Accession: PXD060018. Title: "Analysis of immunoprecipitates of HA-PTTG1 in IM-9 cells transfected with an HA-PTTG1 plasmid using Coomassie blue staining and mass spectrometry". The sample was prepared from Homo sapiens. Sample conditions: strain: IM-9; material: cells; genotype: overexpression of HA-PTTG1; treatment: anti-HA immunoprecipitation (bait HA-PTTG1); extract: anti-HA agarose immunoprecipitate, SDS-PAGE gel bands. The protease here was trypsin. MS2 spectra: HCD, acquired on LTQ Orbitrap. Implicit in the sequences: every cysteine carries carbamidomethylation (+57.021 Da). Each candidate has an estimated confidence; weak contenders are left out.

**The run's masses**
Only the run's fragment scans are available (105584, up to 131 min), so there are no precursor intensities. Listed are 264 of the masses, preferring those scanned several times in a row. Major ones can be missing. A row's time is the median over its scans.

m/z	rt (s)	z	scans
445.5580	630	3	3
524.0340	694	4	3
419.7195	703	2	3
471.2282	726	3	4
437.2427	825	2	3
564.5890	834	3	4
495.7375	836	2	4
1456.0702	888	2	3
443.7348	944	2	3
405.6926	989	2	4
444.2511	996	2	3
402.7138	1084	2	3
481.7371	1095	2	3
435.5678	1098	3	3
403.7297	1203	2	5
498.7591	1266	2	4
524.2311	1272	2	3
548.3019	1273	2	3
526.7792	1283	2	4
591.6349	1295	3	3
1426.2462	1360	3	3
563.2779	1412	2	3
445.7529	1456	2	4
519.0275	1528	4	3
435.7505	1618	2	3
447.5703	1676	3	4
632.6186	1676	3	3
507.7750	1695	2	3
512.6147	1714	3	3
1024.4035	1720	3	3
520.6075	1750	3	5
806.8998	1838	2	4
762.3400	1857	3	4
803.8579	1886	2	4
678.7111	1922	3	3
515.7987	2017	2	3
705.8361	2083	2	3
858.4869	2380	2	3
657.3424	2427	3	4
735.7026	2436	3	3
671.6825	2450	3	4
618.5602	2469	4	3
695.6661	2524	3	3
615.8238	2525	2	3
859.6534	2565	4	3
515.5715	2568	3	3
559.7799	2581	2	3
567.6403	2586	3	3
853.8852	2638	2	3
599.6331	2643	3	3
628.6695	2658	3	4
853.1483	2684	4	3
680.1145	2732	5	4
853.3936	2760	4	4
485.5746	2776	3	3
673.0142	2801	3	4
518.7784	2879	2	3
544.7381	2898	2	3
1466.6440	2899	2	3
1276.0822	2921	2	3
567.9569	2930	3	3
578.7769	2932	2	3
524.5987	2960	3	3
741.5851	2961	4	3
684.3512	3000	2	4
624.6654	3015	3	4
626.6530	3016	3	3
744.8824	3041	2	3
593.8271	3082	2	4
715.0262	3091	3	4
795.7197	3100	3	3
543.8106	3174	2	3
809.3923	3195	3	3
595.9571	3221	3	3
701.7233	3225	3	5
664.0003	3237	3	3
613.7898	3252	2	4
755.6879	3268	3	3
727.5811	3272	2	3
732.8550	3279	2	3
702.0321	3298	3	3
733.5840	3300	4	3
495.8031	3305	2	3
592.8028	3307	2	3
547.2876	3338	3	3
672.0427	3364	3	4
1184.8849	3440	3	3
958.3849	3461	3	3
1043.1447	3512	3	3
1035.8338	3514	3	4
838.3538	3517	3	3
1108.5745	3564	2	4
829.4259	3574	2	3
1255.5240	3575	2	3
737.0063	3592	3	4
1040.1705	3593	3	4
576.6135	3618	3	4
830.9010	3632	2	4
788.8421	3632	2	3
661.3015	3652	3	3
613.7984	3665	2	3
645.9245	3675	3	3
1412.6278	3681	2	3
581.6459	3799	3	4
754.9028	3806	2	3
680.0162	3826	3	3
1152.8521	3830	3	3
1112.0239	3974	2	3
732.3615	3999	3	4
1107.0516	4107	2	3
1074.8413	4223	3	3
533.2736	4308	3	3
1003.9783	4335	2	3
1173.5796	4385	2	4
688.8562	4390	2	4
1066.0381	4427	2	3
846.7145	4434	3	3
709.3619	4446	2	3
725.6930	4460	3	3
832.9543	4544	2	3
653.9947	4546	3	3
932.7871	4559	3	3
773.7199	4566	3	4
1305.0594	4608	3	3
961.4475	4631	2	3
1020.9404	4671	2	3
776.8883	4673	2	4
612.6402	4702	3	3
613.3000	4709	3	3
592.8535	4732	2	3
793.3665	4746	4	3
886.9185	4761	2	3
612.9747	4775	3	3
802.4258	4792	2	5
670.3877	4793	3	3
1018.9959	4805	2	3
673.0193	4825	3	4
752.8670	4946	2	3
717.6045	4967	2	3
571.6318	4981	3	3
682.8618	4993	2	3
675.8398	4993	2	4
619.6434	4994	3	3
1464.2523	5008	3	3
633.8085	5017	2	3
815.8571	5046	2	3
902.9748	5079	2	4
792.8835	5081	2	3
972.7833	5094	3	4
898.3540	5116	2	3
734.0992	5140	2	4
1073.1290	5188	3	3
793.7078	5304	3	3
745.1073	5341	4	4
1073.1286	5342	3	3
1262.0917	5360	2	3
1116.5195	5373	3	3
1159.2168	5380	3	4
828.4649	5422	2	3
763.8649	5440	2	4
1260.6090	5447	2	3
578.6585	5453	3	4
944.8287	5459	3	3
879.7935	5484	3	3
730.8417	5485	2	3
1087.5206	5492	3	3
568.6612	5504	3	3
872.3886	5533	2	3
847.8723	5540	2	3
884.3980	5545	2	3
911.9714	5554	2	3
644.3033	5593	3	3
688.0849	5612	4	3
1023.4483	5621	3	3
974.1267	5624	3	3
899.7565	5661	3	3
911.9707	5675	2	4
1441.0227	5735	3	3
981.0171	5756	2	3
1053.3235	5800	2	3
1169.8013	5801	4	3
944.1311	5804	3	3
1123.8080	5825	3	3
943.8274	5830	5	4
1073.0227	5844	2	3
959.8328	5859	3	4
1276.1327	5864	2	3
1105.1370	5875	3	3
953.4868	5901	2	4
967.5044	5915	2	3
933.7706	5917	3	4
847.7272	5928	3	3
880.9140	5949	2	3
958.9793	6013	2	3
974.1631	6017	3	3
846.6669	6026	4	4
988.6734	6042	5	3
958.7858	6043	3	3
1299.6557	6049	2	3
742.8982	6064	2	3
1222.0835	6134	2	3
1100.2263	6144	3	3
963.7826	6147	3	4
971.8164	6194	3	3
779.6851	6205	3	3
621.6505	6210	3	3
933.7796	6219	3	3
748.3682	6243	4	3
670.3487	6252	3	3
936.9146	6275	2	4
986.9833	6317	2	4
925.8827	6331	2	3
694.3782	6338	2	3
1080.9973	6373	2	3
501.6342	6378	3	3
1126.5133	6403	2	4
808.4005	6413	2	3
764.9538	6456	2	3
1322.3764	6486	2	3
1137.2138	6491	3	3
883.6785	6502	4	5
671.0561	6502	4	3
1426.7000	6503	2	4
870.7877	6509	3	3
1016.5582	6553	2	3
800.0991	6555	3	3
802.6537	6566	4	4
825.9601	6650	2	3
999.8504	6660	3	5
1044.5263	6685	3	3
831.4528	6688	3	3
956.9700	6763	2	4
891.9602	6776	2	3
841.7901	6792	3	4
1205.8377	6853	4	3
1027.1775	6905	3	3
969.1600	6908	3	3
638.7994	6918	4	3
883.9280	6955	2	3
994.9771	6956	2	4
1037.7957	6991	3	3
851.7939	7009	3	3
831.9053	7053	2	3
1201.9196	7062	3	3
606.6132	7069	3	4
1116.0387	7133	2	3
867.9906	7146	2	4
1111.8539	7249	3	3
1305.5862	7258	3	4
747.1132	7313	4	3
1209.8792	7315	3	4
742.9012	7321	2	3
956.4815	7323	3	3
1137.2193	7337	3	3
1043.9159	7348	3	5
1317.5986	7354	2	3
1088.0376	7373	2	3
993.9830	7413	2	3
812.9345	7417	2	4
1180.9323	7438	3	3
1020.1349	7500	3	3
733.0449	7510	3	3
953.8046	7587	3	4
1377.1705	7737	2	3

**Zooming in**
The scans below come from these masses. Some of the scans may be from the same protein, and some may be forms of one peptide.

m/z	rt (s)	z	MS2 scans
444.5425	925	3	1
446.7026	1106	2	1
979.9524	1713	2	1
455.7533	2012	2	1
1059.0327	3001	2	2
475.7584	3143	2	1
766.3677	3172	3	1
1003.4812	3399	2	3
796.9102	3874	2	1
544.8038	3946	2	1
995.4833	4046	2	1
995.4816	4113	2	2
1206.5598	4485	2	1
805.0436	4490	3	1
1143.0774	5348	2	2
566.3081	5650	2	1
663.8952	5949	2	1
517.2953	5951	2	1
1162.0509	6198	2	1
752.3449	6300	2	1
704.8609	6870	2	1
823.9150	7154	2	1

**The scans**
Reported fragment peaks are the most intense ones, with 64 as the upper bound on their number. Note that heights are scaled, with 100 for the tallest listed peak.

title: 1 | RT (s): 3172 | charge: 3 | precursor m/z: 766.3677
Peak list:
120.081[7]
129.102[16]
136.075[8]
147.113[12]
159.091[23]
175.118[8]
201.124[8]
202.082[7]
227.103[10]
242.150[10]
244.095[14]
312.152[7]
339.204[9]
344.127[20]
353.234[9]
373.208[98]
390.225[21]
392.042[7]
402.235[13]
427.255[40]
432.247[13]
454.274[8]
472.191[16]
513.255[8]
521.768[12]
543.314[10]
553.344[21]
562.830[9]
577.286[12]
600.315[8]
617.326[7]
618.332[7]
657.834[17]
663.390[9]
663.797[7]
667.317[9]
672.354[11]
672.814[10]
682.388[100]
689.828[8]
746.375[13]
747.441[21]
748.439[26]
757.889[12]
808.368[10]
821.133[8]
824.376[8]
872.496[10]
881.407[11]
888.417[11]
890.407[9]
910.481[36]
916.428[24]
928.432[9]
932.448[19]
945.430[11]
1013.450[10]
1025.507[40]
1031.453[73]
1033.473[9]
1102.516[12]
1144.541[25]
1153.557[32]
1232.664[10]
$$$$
Peak annotations:
- 147.11: y(1) +K
- 373.21: y(3) +PE
- 543.31: y(5) +GL
- 672.35: y(6) +E
- 916.43: y(8) +DE
- 1031.45: y(9) +D
- 1144.54: y(10) +L
- 808.37: y(14)++
- 353.23: b(3) +RPV
- 454.27: b(4) +T
- 553.34: b(5) +V
- 682.39: b(6) +E
- 390.23: b(7)++ +P
- 910.48: b(8) +M
- 1025.51: b(9) +D
- 513.26: b(9)++
- 1153.56: b(10) +Q
- 577.29: b(10)++
- 129.10: y(1)-H2O
- 1013.45: y(9)-H2O
- 201.12: internal VT
- 227.10: internal EP
- 242.15: internal QL
- 244.10: internal DQ
- 344.13: internal PMD
Assignment: RPVTVEPMDQLDDEEGLPEK - 99%
Source protein: Non-POU domain-containing octamer-binding protein (NONO, Q15233)

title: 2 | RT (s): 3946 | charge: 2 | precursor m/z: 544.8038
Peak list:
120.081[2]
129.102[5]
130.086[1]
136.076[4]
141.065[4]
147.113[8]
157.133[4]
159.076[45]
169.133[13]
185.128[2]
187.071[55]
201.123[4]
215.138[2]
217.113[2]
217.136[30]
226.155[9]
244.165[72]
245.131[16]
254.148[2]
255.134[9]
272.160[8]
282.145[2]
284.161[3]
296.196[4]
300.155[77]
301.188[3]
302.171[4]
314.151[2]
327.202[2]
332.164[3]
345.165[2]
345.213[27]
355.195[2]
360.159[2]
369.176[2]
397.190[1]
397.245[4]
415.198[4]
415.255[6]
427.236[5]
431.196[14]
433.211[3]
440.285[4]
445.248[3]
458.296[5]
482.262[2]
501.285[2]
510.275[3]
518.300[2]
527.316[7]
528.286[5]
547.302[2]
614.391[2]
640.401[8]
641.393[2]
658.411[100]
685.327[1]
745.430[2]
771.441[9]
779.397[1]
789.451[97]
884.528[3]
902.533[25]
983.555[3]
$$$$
Peak annotations:
- 147.11: y(1) +K
- 244.17: y(2) +P
- 345.21: y(3) +T
- 458.30: y(4) +L
- 658.41: y(6) +IS
- 789.45: y(7) +M
- 902.53: y(8) +L
- 187.07: b(2) +DA
- 300.16: b(3) +L
- 431.20: b(4) +M
- 129.10: y(1)-H2O
- 130.09: y(1)-NH3
- 226.16: y(2)-H2O
- 327.20: y(3)-H2O
- 440.29: y(4)-H2O
- 527.32: y(5)-H2O
- 640.40: y(6)-H2O
- 771.44: y(7)-H2O
- 884.53: y(8)-H2O
- 282.15: b(3)-H2O
- 159.08: a(2)
- 272.16: a(3)
- 157.13: internal AL-CO
- 185.13: internal AL
- 201.12: internal IS
- 215.14: internal LT
- 217.14: internal LM-CO
- 245.13: internal LM
- 284.16: internal SLT-H2O
- 302.17: internal SLT
- 314.15: internal MIS-H2O
- 332.16: internal MIS
- 415.26: internal ISLT
- 445.25: internal LMIS
Assignment: DALMISLTPK - 99%

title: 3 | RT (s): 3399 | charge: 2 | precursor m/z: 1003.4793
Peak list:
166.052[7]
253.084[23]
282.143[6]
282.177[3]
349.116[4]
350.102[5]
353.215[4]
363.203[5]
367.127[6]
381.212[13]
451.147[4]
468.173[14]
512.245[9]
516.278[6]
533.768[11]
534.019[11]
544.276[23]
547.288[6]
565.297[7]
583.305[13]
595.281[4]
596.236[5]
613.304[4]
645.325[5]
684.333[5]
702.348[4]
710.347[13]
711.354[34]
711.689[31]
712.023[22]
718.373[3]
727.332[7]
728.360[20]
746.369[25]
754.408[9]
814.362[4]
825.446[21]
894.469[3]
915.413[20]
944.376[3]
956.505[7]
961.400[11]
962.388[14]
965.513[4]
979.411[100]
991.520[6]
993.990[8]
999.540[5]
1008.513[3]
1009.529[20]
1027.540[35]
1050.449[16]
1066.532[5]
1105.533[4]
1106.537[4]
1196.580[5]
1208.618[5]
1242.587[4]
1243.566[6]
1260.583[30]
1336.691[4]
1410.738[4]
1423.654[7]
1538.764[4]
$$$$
Peak annotations:
- 166.05: y(1) +M[Oxidation]
- 253.08: y(2) +S
- 367.13: y(3) +N
- 468.17: y(4) +T
- 596.24: y(5) +Q
- 979.41: y(10)
- 1050.45: y(11) +A
- 1260.58: y(13) +PL
- 1423.65: y(14) +Y
- 583.31: b(6)
- 746.37: b(7) +Y
- 956.51: b(9) +PL
- 1027.54: b(10) +A
- 349.12: y(3)-H2O
- 350.10: y(3)-NH3
- 451.15: y(4)-NH3
- 915.41: y(10)-CH4SO
- 961.40: y(10)-H2O
- 962.39: y(10)-NH3
- 1196.58: y(13)-CH4SO
- 1243.57: y(13)-NH3
- 282.14: b(3)-H2O
- 565.30: b(6)-H2O
- 728.36: b(7)-H2O
- 1009.53: b(10)-H2O
- 718.37: a(7)
- 999.54: a(10)
- 282.18: internal PLA
- 381.21: internal PPSV
- 512.25: internal PGSAAQ
- 544.28: internal PPSVY
Assignment: TTPPSVYPLAPGSAAQTNSM[Oxidation] - 90%

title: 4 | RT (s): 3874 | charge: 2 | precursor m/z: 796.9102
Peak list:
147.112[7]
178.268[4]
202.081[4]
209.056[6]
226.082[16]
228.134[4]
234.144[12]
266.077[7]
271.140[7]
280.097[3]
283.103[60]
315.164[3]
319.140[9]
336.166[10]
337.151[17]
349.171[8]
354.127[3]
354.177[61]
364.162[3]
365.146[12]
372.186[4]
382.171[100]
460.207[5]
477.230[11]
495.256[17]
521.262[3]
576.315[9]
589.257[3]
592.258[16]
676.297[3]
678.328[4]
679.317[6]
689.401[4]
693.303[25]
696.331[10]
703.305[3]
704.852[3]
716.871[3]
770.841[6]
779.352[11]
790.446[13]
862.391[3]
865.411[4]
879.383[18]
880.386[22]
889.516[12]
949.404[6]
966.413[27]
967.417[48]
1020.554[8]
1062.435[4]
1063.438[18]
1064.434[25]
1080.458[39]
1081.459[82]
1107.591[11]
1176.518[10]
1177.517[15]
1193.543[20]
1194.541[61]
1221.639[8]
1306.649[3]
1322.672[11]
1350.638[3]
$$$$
Peak annotations:
- 147.11: y(1) +K
- 576.32: y(5)
- 689.40: y(6) +L
- 790.45: y(7) +T
- 889.52: y(8) +V
- 1020.55: y(9) +M
- 1107.59: y(10) +S
- 1221.64: y(11) +N
- 1322.67: y(12) +T
- 271.14: b(3) +AAQ
- 372.19: b(4) +T
- 716.87: y(13)-H2O++
- 354.18: b(4)-H2O
Assignment: AAQTNSMVTLGCLVK - 99%

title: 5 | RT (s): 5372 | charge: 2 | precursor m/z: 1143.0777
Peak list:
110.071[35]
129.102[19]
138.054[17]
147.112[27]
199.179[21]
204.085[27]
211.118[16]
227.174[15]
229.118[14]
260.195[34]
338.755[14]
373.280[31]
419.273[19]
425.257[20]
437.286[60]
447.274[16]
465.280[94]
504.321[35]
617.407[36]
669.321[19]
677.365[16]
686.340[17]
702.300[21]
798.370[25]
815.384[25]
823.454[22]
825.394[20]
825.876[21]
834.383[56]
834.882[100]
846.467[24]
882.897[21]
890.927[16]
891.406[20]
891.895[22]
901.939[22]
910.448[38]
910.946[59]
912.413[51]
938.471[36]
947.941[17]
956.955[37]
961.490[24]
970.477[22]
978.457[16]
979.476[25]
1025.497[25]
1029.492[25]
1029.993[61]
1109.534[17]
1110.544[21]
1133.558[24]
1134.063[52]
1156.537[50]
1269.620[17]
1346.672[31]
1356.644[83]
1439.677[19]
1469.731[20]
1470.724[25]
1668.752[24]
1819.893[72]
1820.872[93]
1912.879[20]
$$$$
Peak annotations: none
Assignment: none found

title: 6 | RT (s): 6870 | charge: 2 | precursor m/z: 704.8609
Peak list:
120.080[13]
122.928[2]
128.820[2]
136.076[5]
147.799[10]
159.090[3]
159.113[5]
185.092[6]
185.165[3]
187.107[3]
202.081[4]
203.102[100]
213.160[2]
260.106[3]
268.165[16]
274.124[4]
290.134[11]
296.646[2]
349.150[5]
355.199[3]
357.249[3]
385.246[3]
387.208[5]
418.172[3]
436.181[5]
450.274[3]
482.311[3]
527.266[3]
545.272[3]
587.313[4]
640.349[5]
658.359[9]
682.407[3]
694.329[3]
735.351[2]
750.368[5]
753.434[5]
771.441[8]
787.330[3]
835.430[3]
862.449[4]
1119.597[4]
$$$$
Peak annotations:
- 203.10: y(2) +PS
- 290.13: y(3) +S
- 385.25: b(4)
- 545.27: b(5) +C
- 658.36: b(6) +L
- 771.44: b(7) +I
- 1119.60: b(10) +SNF
- 185.09: y(2)-H2O
- 268.17: b(3)-H2O
- 527.27: b(5)-H2O
- 640.35: b(6)-H2O
- 753.43: b(7)-H2O
- 357.25: a(4)
- 185.17: internal LV-CO
- 202.08: internal SN
- 213.16: internal LV
- 260.11: internal VC
- 274.12: internal CL
- 349.15: internal SNF
- 387.21: internal CLI
- 436.18: internal SNFS
- 120.08: immonium F
Assignment: ATLVCLISNFSPS - 99%

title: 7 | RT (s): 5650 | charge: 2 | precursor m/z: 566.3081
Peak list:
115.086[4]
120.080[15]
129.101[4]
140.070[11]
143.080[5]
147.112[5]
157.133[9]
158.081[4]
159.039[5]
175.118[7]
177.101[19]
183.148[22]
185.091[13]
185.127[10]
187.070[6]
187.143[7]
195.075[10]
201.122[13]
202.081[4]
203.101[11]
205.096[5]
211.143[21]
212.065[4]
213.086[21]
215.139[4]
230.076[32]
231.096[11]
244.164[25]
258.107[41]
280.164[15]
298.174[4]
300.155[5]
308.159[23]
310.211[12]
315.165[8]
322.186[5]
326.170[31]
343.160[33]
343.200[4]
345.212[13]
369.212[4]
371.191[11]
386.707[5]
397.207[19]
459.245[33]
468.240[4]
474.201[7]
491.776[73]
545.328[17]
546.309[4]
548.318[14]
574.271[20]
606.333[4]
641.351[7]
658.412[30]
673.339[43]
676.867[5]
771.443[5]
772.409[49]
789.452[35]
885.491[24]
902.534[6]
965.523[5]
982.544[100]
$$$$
Against scan 2, this peptide measures about 43.01 Da heavier. Recurring here: that scan's y(1), y(2), y(3), y(6), y(7) and y(8). Shifted by that mass: that scan's b(2) to 230.08, b(3) to 343.16, b(4) to 474.20.
Peak annotations:
- 147.11: y(1) +K
- 244.16: y(2) +P
- 345.21: y(3) +T
- 545.33: y(5) +SL
- 658.41: y(6) +I
- 789.45: y(7) +M
- 902.53: y(8) +L
- 159.04: b(1) +[Carbamyl]-D
- 230.08: b(2) +A
- 343.16: b(3) +L
- 474.20: b(4) +M
- 129.10: y(1)-H2O
- 771.44: y(7)-H2O
- 212.07: b(2)-H2O
- 202.08: a(2)
- 315.17: a(3)
Assignment: [Carbamyl]-DALMISLTPK - 80%

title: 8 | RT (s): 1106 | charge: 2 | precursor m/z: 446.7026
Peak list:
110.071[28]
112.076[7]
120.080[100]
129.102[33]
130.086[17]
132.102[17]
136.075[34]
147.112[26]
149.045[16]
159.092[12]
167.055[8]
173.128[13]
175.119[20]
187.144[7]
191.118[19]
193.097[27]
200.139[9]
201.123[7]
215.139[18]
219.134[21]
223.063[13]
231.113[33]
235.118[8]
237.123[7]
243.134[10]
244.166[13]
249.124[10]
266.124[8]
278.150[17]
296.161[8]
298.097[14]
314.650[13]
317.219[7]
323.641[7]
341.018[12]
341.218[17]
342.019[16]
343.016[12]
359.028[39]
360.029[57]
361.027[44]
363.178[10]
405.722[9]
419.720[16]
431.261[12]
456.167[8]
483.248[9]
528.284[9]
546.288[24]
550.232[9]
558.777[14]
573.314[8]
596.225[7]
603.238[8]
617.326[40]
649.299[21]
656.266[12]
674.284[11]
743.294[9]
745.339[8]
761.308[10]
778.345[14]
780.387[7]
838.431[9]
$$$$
Peak annotations:
- 132.10: y(1) +L
- 219.13: y(2) +S
- 745.34: y(7)
- 603.24: b(5)
- 674.28: b(6) +A
- 761.31: b(7) +S
- 201.12: y(2)-H2O
- 656.27: b(6)-H2O
- 743.29: b(7)-H2O
- 191.12: a(2)
- 456.17: internal ACHS
- 110.07: immonium H
- 120.08: immonium F
Assignment: FACHSASL - 45%
Source protein: Non-POU domain-containing octamer-binding protein (NONO, Q15233), if the peptide is right

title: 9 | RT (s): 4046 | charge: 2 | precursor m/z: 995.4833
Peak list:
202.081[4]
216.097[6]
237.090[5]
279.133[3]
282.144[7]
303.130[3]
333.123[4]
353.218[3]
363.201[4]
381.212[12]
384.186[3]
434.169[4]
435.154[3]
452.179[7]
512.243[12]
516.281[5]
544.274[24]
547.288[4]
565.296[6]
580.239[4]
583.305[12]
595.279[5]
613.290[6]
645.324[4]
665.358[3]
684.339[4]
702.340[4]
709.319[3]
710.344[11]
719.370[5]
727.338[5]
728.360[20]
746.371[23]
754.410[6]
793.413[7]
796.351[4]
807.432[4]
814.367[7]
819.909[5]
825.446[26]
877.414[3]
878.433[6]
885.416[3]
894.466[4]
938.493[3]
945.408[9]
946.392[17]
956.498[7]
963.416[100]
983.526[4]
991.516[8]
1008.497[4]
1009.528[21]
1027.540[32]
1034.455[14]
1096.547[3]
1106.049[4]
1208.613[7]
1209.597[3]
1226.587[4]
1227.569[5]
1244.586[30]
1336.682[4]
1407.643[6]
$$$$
Relative to scan 3, this peptide measures about 15.99 Da lighter. The peaks in common include scan 3's b(6), b(7), b(9) and b(10). Shifted by that mass: that scan's y(2) to 237.09, y(4) to 452.18, y(5) to 580.24, y(10) to 963.42, y(11) to 1034.46.
Peak annotations:
- 237.09: y(2) +SM
- 452.18: y(4) +TN
- 580.24: y(5) +Q
- 963.42: y(10)
- 1034.46: y(11) +A
- 1244.59: y(13) +PL
- 1407.64: y(14) +Y
- 583.31: b(6)
- 746.37: b(7) +Y
- 956.50: b(9) +PL
- 1027.54: b(10) +A
- 333.12: y(3)-H2O
- 434.17: y(4)-H2O
- 435.15: y(4)-NH3
- 945.41: y(10)-H2O
- 946.39: y(10)-NH3
- 1226.59: y(13)-H2O
- 1227.57: y(13)-NH3
- 282.14: b(3)-H2O
- 565.30: b(6)-H2O
- 728.36: b(7)-H2O
- 938.49: b(9)-H2O
- 1009.53: b(10)-H2O
- 202.08: internal NS
- 216.10: internal TN
- 303.13: internal TNS
- 381.21: internal PPSV
- 384.19: internal PGSAA
- 512.24: internal PGSAAQ
- 544.27: internal PPSVY
Assignment: TTPPSVYPLAPGSAAQTNSM - 90%

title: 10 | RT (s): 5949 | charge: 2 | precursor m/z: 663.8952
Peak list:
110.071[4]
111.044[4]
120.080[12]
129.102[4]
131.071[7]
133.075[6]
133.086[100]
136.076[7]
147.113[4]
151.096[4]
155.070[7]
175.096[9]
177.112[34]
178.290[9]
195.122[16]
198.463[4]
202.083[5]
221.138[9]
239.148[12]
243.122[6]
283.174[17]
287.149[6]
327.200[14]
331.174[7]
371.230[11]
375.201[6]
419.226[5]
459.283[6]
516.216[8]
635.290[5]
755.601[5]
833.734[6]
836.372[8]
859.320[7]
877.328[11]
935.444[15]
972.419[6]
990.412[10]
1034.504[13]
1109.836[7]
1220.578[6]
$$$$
Peak annotations: none
Assignment: none found

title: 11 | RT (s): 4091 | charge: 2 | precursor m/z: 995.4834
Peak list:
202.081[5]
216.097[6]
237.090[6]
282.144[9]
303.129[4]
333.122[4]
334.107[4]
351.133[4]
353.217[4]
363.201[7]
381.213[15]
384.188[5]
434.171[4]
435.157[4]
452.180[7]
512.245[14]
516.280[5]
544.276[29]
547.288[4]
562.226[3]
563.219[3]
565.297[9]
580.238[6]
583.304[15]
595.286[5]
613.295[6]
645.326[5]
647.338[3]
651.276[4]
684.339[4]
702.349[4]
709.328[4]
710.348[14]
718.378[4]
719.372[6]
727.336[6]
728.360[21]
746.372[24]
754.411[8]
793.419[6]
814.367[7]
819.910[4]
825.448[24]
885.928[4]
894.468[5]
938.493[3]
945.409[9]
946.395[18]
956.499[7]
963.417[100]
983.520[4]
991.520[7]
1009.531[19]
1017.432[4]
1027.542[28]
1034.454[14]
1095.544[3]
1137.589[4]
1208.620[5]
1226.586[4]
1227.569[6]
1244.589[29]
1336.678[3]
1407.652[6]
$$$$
The same precursor as scan 9. Recurring here: scan 9's b(10), y(2), y(4), y(5), y(10), y(11), y(13) and y(14).
Peak annotations:
- 237.09: y(2) +SM
- 351.13: y(3) +N
- 452.18: y(4) +T
- 580.24: y(5) +Q
- 651.28: y(6) +A
- 963.42: y(10)
- 1034.45: y(11) +A
- 1244.59: y(13) +PL
- 1407.65: y(14) +Y
- 583.30: b(6)
- 746.37: b(7) +Y
- 956.50: b(9) +PL
- 1027.54: b(10) +A
- 333.12: y(3)-H2O
- 334.11: y(3)-NH3
- 434.17: y(4)-H2O
- 435.16: y(4)-NH3
- 562.23: y(5)-H2O
- 945.41: y(10)-H2O
- 946.40: y(10)-NH3
- 1017.43: y(11)-NH3
- 1226.59: y(13)-H2O
- 1227.57: y(13)-NH3
- 282.14: b(3)-H2O
- 565.30: b(6)-H2O
- 728.36: b(7)-H2O
- 938.49: b(9)-H2O
- 1009.53: b(10)-H2O
- 718.38: a(7)
- 202.08: internal NS
- 216.10: internal TN
- 303.13: internal TNS
- 381.21: internal PPSV
- 384.19: internal PGSAA
- 512.25: internal PGSAAQ
- 544.28: internal PPSVY
Assignment: TTPPSVYPLAPGSAAQTNSM - 90%

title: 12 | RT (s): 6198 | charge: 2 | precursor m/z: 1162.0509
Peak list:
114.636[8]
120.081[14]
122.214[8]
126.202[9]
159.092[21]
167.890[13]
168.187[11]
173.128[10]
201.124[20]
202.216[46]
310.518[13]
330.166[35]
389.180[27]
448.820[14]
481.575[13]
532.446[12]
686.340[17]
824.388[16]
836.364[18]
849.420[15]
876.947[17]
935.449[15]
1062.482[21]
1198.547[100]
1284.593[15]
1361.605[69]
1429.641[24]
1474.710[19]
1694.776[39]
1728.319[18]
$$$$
Peak annotations:
- 824.39: y(8)
- 1198.55: y(11) +PYN
- 1361.61: y(12) +Y
- 1474.71: y(13) +I
- 1694.78: y(15) +GY
- 201.12: b(2) +SL
- 330.17: b(3) +E
- 686.34: b(6) +WIG
- 849.42: b(7) +Y
- 173.13: a(2)
- 159.09: immonium W
Assignment: SLEWIGYIYPYNGGTGYNQK - 90%

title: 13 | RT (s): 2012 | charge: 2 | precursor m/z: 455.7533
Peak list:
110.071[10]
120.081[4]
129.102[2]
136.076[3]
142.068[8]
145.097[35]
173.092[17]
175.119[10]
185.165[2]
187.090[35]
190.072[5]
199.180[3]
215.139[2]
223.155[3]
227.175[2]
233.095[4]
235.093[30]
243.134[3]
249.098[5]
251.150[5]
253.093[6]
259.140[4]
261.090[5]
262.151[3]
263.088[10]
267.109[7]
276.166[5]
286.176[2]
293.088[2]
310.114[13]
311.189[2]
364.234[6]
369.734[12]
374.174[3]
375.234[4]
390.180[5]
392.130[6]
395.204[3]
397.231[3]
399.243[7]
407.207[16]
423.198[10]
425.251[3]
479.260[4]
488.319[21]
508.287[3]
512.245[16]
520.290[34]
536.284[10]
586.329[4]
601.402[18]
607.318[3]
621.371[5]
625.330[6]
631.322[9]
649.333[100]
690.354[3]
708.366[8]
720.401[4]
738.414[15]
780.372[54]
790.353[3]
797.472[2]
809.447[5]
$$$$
Peak annotations:
- 512.25: y(5)
- 625.33: y(6) +I
- 738.41: y(7) +L
- 809.45: y(8) +A
- 173.09: b(2) +TA
- 286.18: b(3) +L
- 708.37: b(7)
- 607.32: y(6)-H2O
- 720.40: y(7)-H2O
- 690.35: b(7)-H2O
- 145.10: a(2)
- 110.07: immonium H
Assignment: TALIHDGLA - 99%
Source protein: Small ribosomal subunit protein eS12 (RPS12, P25398)

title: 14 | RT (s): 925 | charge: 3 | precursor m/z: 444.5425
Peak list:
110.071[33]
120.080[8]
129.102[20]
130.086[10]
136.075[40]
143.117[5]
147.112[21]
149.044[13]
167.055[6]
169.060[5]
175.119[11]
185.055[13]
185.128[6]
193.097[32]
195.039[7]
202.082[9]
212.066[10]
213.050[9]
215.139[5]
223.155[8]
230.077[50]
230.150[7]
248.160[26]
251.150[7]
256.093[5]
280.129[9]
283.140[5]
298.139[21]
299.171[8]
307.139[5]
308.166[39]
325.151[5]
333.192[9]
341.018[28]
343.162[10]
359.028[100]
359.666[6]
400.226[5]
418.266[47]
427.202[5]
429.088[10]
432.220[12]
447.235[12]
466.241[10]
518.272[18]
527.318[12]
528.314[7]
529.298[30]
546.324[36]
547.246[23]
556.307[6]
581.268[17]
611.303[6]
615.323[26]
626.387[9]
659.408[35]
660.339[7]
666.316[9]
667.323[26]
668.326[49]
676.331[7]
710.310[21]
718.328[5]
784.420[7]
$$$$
Peak annotations:
- 175.12: y(1) +R
- 466.24: y(3) +QY
- 581.27: y(4) +D
- 718.33: y(5) +H
- 359.67: y(5)++
- 251.15: b(2) +HL
- 223.16: a(2)
- 110.07: immonium H
- 120.08: immonium F
- 136.08: immonium Y
Assignment: HLEFSHDQYR - 90%
Source protein: N-acetylneuraminate-9-phosphate synthase (NANS, Q9NR45)

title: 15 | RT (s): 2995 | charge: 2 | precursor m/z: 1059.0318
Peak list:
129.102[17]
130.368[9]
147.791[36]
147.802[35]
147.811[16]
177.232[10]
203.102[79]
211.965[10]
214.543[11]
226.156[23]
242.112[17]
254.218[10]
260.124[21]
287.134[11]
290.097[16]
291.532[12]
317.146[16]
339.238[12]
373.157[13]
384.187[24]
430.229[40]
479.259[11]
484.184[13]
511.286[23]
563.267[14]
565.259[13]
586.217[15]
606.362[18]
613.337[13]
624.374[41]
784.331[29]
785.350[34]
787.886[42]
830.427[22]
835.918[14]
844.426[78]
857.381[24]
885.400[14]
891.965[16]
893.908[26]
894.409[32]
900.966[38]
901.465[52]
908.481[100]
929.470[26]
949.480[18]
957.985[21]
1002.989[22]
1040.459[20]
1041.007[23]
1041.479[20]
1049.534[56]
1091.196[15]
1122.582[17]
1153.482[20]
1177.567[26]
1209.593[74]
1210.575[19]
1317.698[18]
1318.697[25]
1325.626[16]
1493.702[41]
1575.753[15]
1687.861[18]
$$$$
Peak annotations:
- 203.10: y(2) +PS
- 260.12: y(3) +G
- 317.15: y(4) +G
- 430.23: y(5) +L
- 908.48: y(10)
- 1493.70: y(16)
- 339.24: b(3) +IPK
- 624.37: b(6) +PST
- 1209.59: b(12)
- 787.89: b(16)++
- 1687.86: b(17) +I
- 844.43: b(17)++
- 900.97: b(18)++ +L
- 929.47: b(19)++ +G
- 957.99: b(20)++ +G
- 242.11: y(3)-H2O
- 606.36: b(6)-H2O
- 835.92: b(17)-NH3++
- 891.97: b(18)-H2O++
- 949.48: b(20)-NH3++
- 226.16: internal PK
- 479.26: internal PPGNI
- 511.29: internal PKPST
- 901.47: b(18)++ isotope
Assignment: IPKPSTPPGSSCPPGNILGGPS - 90%

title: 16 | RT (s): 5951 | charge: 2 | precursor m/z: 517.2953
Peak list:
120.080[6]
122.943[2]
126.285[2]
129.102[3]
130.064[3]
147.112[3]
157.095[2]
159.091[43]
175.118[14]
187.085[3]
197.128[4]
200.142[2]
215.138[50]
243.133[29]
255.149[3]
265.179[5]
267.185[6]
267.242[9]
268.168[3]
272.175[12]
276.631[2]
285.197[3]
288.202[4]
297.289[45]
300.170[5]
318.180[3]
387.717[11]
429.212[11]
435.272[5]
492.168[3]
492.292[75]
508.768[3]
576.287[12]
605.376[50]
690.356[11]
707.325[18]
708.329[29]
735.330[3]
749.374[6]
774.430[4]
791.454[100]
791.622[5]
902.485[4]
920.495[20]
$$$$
Peak annotations:
- 175.12: y(1) +R
- 288.20: y(2) +I
- 435.27: y(3) +F
- 492.29: y(4) +G
- 605.38: y(5) +L
- 791.45: y(6) +W
- 920.50: y(7) +E
- 243.13: b(2) +LE
- 429.21: b(3) +W
- 774.43: y(6)-NH3
- 387.72: y(6)-NH3++
- 902.49: y(7)-H2O
- 215.14: a(2)
- 272.18: internal WL-CO
- 300.17: internal WL
- 318.18: internal LGF
- 120.08: immonium F
- 159.09: immonium W
Assignment: LEWLGFIR - 99%

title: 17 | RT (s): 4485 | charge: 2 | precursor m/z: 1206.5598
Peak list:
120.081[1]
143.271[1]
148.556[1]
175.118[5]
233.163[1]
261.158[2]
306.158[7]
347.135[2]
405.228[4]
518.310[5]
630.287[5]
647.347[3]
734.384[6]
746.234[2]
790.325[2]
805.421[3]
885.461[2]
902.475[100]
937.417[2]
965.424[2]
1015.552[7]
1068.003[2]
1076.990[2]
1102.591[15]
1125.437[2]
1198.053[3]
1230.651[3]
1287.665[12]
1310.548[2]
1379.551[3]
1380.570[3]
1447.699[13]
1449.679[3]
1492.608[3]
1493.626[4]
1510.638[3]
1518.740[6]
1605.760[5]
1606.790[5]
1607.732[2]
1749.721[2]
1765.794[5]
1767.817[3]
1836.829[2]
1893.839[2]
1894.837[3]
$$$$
Peak annotations:
- 175.12: y(1) +R
- 306.16: y(2) +M
- 405.23: y(3) +V
- 518.31: y(4) +L
- 647.35: y(5) +E
- 734.38: y(6) +S
- 805.42: y(7) +A
- 902.48: y(8) +P
- 1015.55: y(9) +I
- 1102.59: y(10) +S
- 1230.65: y(11) +Q
- 1287.67: y(12) +G
- 1447.70: y(13) +C
- 1518.74: y(14) +A
- 1605.76: y(15) +S
- 1836.83: y(17) +AC
- 1893.84: y(18) +G
- 261.16: b(2) +LF
- 965.42: b(10)
- 1125.44: b(11) +C
- 1510.64: b(15)
- 1894.84: b(19)
- 885.46: y(8)-NH3
- 630.29: b(7)-NH3
- 790.33: b(8)-NH3
- 1379.55: b(14)-H2O
- 1492.61: b(15)-H2O
- 1493.63: b(15)-NH3
- 233.16: a(2)
- 937.42: a(10)
- 1198.05: precursor-NH3++
- 120.08: immonium F
Assignment: LFGNSGACSACGQSIPASELVMR - 99%
Source protein: LIM domain transcription factor LMO4 (LMO4, P61968)

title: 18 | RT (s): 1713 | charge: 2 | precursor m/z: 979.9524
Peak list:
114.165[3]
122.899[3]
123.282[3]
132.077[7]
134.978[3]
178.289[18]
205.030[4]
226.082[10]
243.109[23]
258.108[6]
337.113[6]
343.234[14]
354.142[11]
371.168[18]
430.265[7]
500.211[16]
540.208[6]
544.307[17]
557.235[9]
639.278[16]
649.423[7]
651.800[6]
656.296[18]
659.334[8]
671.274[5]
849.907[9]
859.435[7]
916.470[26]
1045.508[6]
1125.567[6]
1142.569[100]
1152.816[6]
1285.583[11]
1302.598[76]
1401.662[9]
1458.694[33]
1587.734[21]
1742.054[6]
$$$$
Peak annotations: none
Assignment: no reliable match

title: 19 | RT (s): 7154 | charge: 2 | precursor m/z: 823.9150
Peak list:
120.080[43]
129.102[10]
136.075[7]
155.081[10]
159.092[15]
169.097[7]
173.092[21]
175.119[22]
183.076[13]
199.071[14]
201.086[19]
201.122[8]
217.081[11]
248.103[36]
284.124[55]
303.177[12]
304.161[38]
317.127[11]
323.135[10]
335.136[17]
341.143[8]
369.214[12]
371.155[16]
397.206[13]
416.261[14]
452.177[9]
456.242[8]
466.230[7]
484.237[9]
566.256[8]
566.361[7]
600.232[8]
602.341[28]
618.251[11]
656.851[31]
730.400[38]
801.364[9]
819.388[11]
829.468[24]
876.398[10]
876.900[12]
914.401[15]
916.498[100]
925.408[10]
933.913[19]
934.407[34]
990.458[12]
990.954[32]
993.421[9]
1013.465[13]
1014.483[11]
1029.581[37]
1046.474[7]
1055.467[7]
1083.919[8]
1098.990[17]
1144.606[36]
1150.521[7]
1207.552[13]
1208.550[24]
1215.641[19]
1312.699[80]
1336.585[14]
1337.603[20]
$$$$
Peak annotations:
- 175.12: y(1) +R
- 303.18: y(2) +Q
- 416.26: y(3) +L
- 602.34: y(4) +W
- 730.40: y(5) +Q
- 829.47: y(6) +V
- 916.50: y(7) +S
- 1029.58: y(8) +I
- 1144.61: y(9) +D
- 1215.64: y(10) +A
- 1312.70: y(11) +P
- 656.85: y(11)++
- 248.10: b(2) +[Carbamyl]-GF
- 335.14: b(3) +S
- 618.25: b(6) +PAD
- 317.13: b(3)-H2O
- 169.10: internal PA
- 201.12: internal IS
- 284.12: internal PAD
- 371.16: internal SPAD
- 397.21: internal PADI
- 484.24: internal PADIS
- 120.08: immonium F
- 159.09: immonium W
Assignment: [Carbamyl]-GFSPADISVQWLQR - 80%

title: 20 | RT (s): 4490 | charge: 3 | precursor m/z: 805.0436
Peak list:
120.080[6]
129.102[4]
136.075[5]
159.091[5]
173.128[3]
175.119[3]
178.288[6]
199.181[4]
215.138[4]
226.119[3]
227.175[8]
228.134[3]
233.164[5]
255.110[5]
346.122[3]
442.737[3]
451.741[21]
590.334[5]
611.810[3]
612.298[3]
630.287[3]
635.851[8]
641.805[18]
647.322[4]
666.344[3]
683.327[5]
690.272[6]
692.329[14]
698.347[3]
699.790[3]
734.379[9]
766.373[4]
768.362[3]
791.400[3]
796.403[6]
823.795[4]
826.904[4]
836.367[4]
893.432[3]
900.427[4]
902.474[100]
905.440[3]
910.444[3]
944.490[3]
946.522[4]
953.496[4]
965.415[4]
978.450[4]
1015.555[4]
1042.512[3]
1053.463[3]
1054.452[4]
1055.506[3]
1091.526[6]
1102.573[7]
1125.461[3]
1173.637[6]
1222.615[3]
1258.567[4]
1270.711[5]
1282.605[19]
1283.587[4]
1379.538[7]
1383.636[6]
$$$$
Peak annotations:
- 175.12: y(1) +R
- 734.38: y(6)
- 902.47: y(8) +PA
- 451.74: y(8)++
- 1015.56: y(9) +I
- 1102.57: y(10) +S
- 647.32: b(7)
- 965.42: b(10) +CSA
- 1125.46: b(11) +C
- 442.74: y(8)-H2O++
- 630.29: b(7)-NH3
- 1379.54: b(14)-H2O
- 233.16: a(2)
- 120.08: immonium F
Assignment: LFGNSGACSACGQSIPASELVMR via the M+1 peak - 90%
Source protein: LIM domain transcription factor LMO4 (LMO4, P61968)

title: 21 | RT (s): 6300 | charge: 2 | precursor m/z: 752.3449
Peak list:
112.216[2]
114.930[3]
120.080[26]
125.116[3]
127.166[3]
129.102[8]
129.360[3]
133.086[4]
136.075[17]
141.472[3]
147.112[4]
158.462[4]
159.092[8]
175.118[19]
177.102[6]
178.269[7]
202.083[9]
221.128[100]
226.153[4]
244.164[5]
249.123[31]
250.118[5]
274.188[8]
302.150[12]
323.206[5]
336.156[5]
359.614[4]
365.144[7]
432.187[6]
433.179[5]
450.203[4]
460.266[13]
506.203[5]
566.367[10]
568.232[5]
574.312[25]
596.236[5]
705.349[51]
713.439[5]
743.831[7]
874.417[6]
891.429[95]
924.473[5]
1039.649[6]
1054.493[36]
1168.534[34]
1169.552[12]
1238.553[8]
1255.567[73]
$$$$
Peak annotations:
- 175.12: y(1) +R
- 274.19: y(2) +V
- 460.27: y(3) +W
- 574.31: y(4) +N
- 705.35: y(5) +M
- 891.43: y(6) +W
- 1054.49: y(7) +Y
- 1168.53: y(8) +N
- 1255.57: y(9) +S
- 249.12: b(2) +TF
- 336.16: b(3) +S
- 450.20: b(4) +N
- 432.19: b(4)-H2O
- 596.24: b(5)-NH3
- 221.13: a(2)
- 743.83: precursor-NH3++
- 202.08: internal SN
- 365.14: internal SNY
- 120.08: immonium F
- 136.08: immonium Y
- 159.09: immonium W
Assignment: TFSNYWMNWVR - 99%

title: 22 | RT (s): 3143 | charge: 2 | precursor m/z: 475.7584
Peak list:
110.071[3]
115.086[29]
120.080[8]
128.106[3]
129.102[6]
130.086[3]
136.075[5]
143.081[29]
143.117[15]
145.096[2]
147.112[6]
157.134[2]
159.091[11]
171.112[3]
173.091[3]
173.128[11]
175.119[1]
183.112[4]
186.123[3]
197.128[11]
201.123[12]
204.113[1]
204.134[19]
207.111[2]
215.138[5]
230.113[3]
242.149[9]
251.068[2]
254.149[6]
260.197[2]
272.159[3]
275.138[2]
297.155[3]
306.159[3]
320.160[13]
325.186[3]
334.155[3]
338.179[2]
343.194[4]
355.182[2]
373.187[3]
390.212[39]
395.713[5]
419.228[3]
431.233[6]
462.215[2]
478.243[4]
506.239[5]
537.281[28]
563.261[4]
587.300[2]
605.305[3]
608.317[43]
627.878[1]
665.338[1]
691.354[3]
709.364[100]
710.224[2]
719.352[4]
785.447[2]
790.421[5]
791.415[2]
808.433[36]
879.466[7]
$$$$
Peak annotations:
- 147.11: y(1) +K
- 204.13: y(2) +G
- 390.21: y(3) +W
- 537.28: y(4) +F
- 608.32: y(5) +A
- 709.36: y(6) +T
- 355.18: y(6)++
- 808.43: y(7) +V
- 879.47: y(8) +A
- 143.08: b(2) +AA
- 242.15: b(3) +V
- 343.19: b(4) +T
- 129.10: y(1)-H2O
- 130.09: y(1)-NH3
- 186.12: y(2)-H2O
- 373.19: y(3)-NH3
- 691.35: y(6)-H2O
- 790.42: y(7)-H2O
- 395.71: y(7)-H2O++
- 431.23: y(8)-H2O++
- 325.19: b(4)-H2O
- 115.09: a(2)
- 143.12: internal AV-CO
- 145.10: internal TA-CO
- 171.11: internal AV
- 173.09: internal TA
- 173.13: internal VT-CO
- 183.11: internal VT-H2O
- 201.12: internal VT
- 254.15: internal AVT-H2O
- 272.16: internal AVT
- 306.16: internal FW-CO
- 320.16: internal TAF
- 334.16: internal FW
- 419.23: internal VTAF
- 462.22: internal AFWG
- 506.24: internal TAFW
- 120.08: immonium F
- 159.09: immonium W
Assignment: AAVTAFWGK - 99%
Source protein: Hemoglobin subunit beta (HBB, P02070, Bos taurus) (or a close relative), a common contaminant

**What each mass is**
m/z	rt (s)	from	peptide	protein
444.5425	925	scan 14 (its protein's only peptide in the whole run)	HLEFSHDQYR	NANS (rests on one peptide)
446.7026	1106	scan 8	FACHSASL (only a guess)	NONO, if the peptide is right
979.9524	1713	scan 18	unknown	-
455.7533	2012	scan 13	TALIHDGLA	RPS12
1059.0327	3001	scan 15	IPKPSTPPGSSCPPGNILGGPS	-
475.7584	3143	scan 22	AAVTAFWGK	HBB of Bos taurus (or a close relative), a contaminant
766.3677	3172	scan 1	RPVTVEPMDQLDDEEGLPEK	NONO
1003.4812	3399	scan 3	TTPPSVYPLAPGSAAQTNSM[Oxidation]	-
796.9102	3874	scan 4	AAQTNSMVTLGCLVK	-
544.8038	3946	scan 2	DALMISLTPK	-
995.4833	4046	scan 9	TTPPSVYPLAPGSAAQTNSM	-
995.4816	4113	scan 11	TTPPSVYPLAPGSAAQTNSM	-
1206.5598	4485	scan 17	LFGNSGACSACGQSIPASELVMR	LMO4
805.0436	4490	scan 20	LFGNSGACSACGQSIPASELVMR via the M+1 peak	LMO4
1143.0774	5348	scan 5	unknown	-
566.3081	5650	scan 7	[Carbamyl]-DALMISLTPK (uncertain)	-
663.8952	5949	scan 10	unknown	-
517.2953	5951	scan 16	LEWLGFIR	-
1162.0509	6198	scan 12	SLEWIGYIYPYNGGTGYNQK	-
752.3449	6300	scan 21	TFSNYWMNWVR	-
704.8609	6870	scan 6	ATLVCLISNFSPS	-
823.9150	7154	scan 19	[Carbamyl]-GFSPADISVQWLQR (uncertain)	-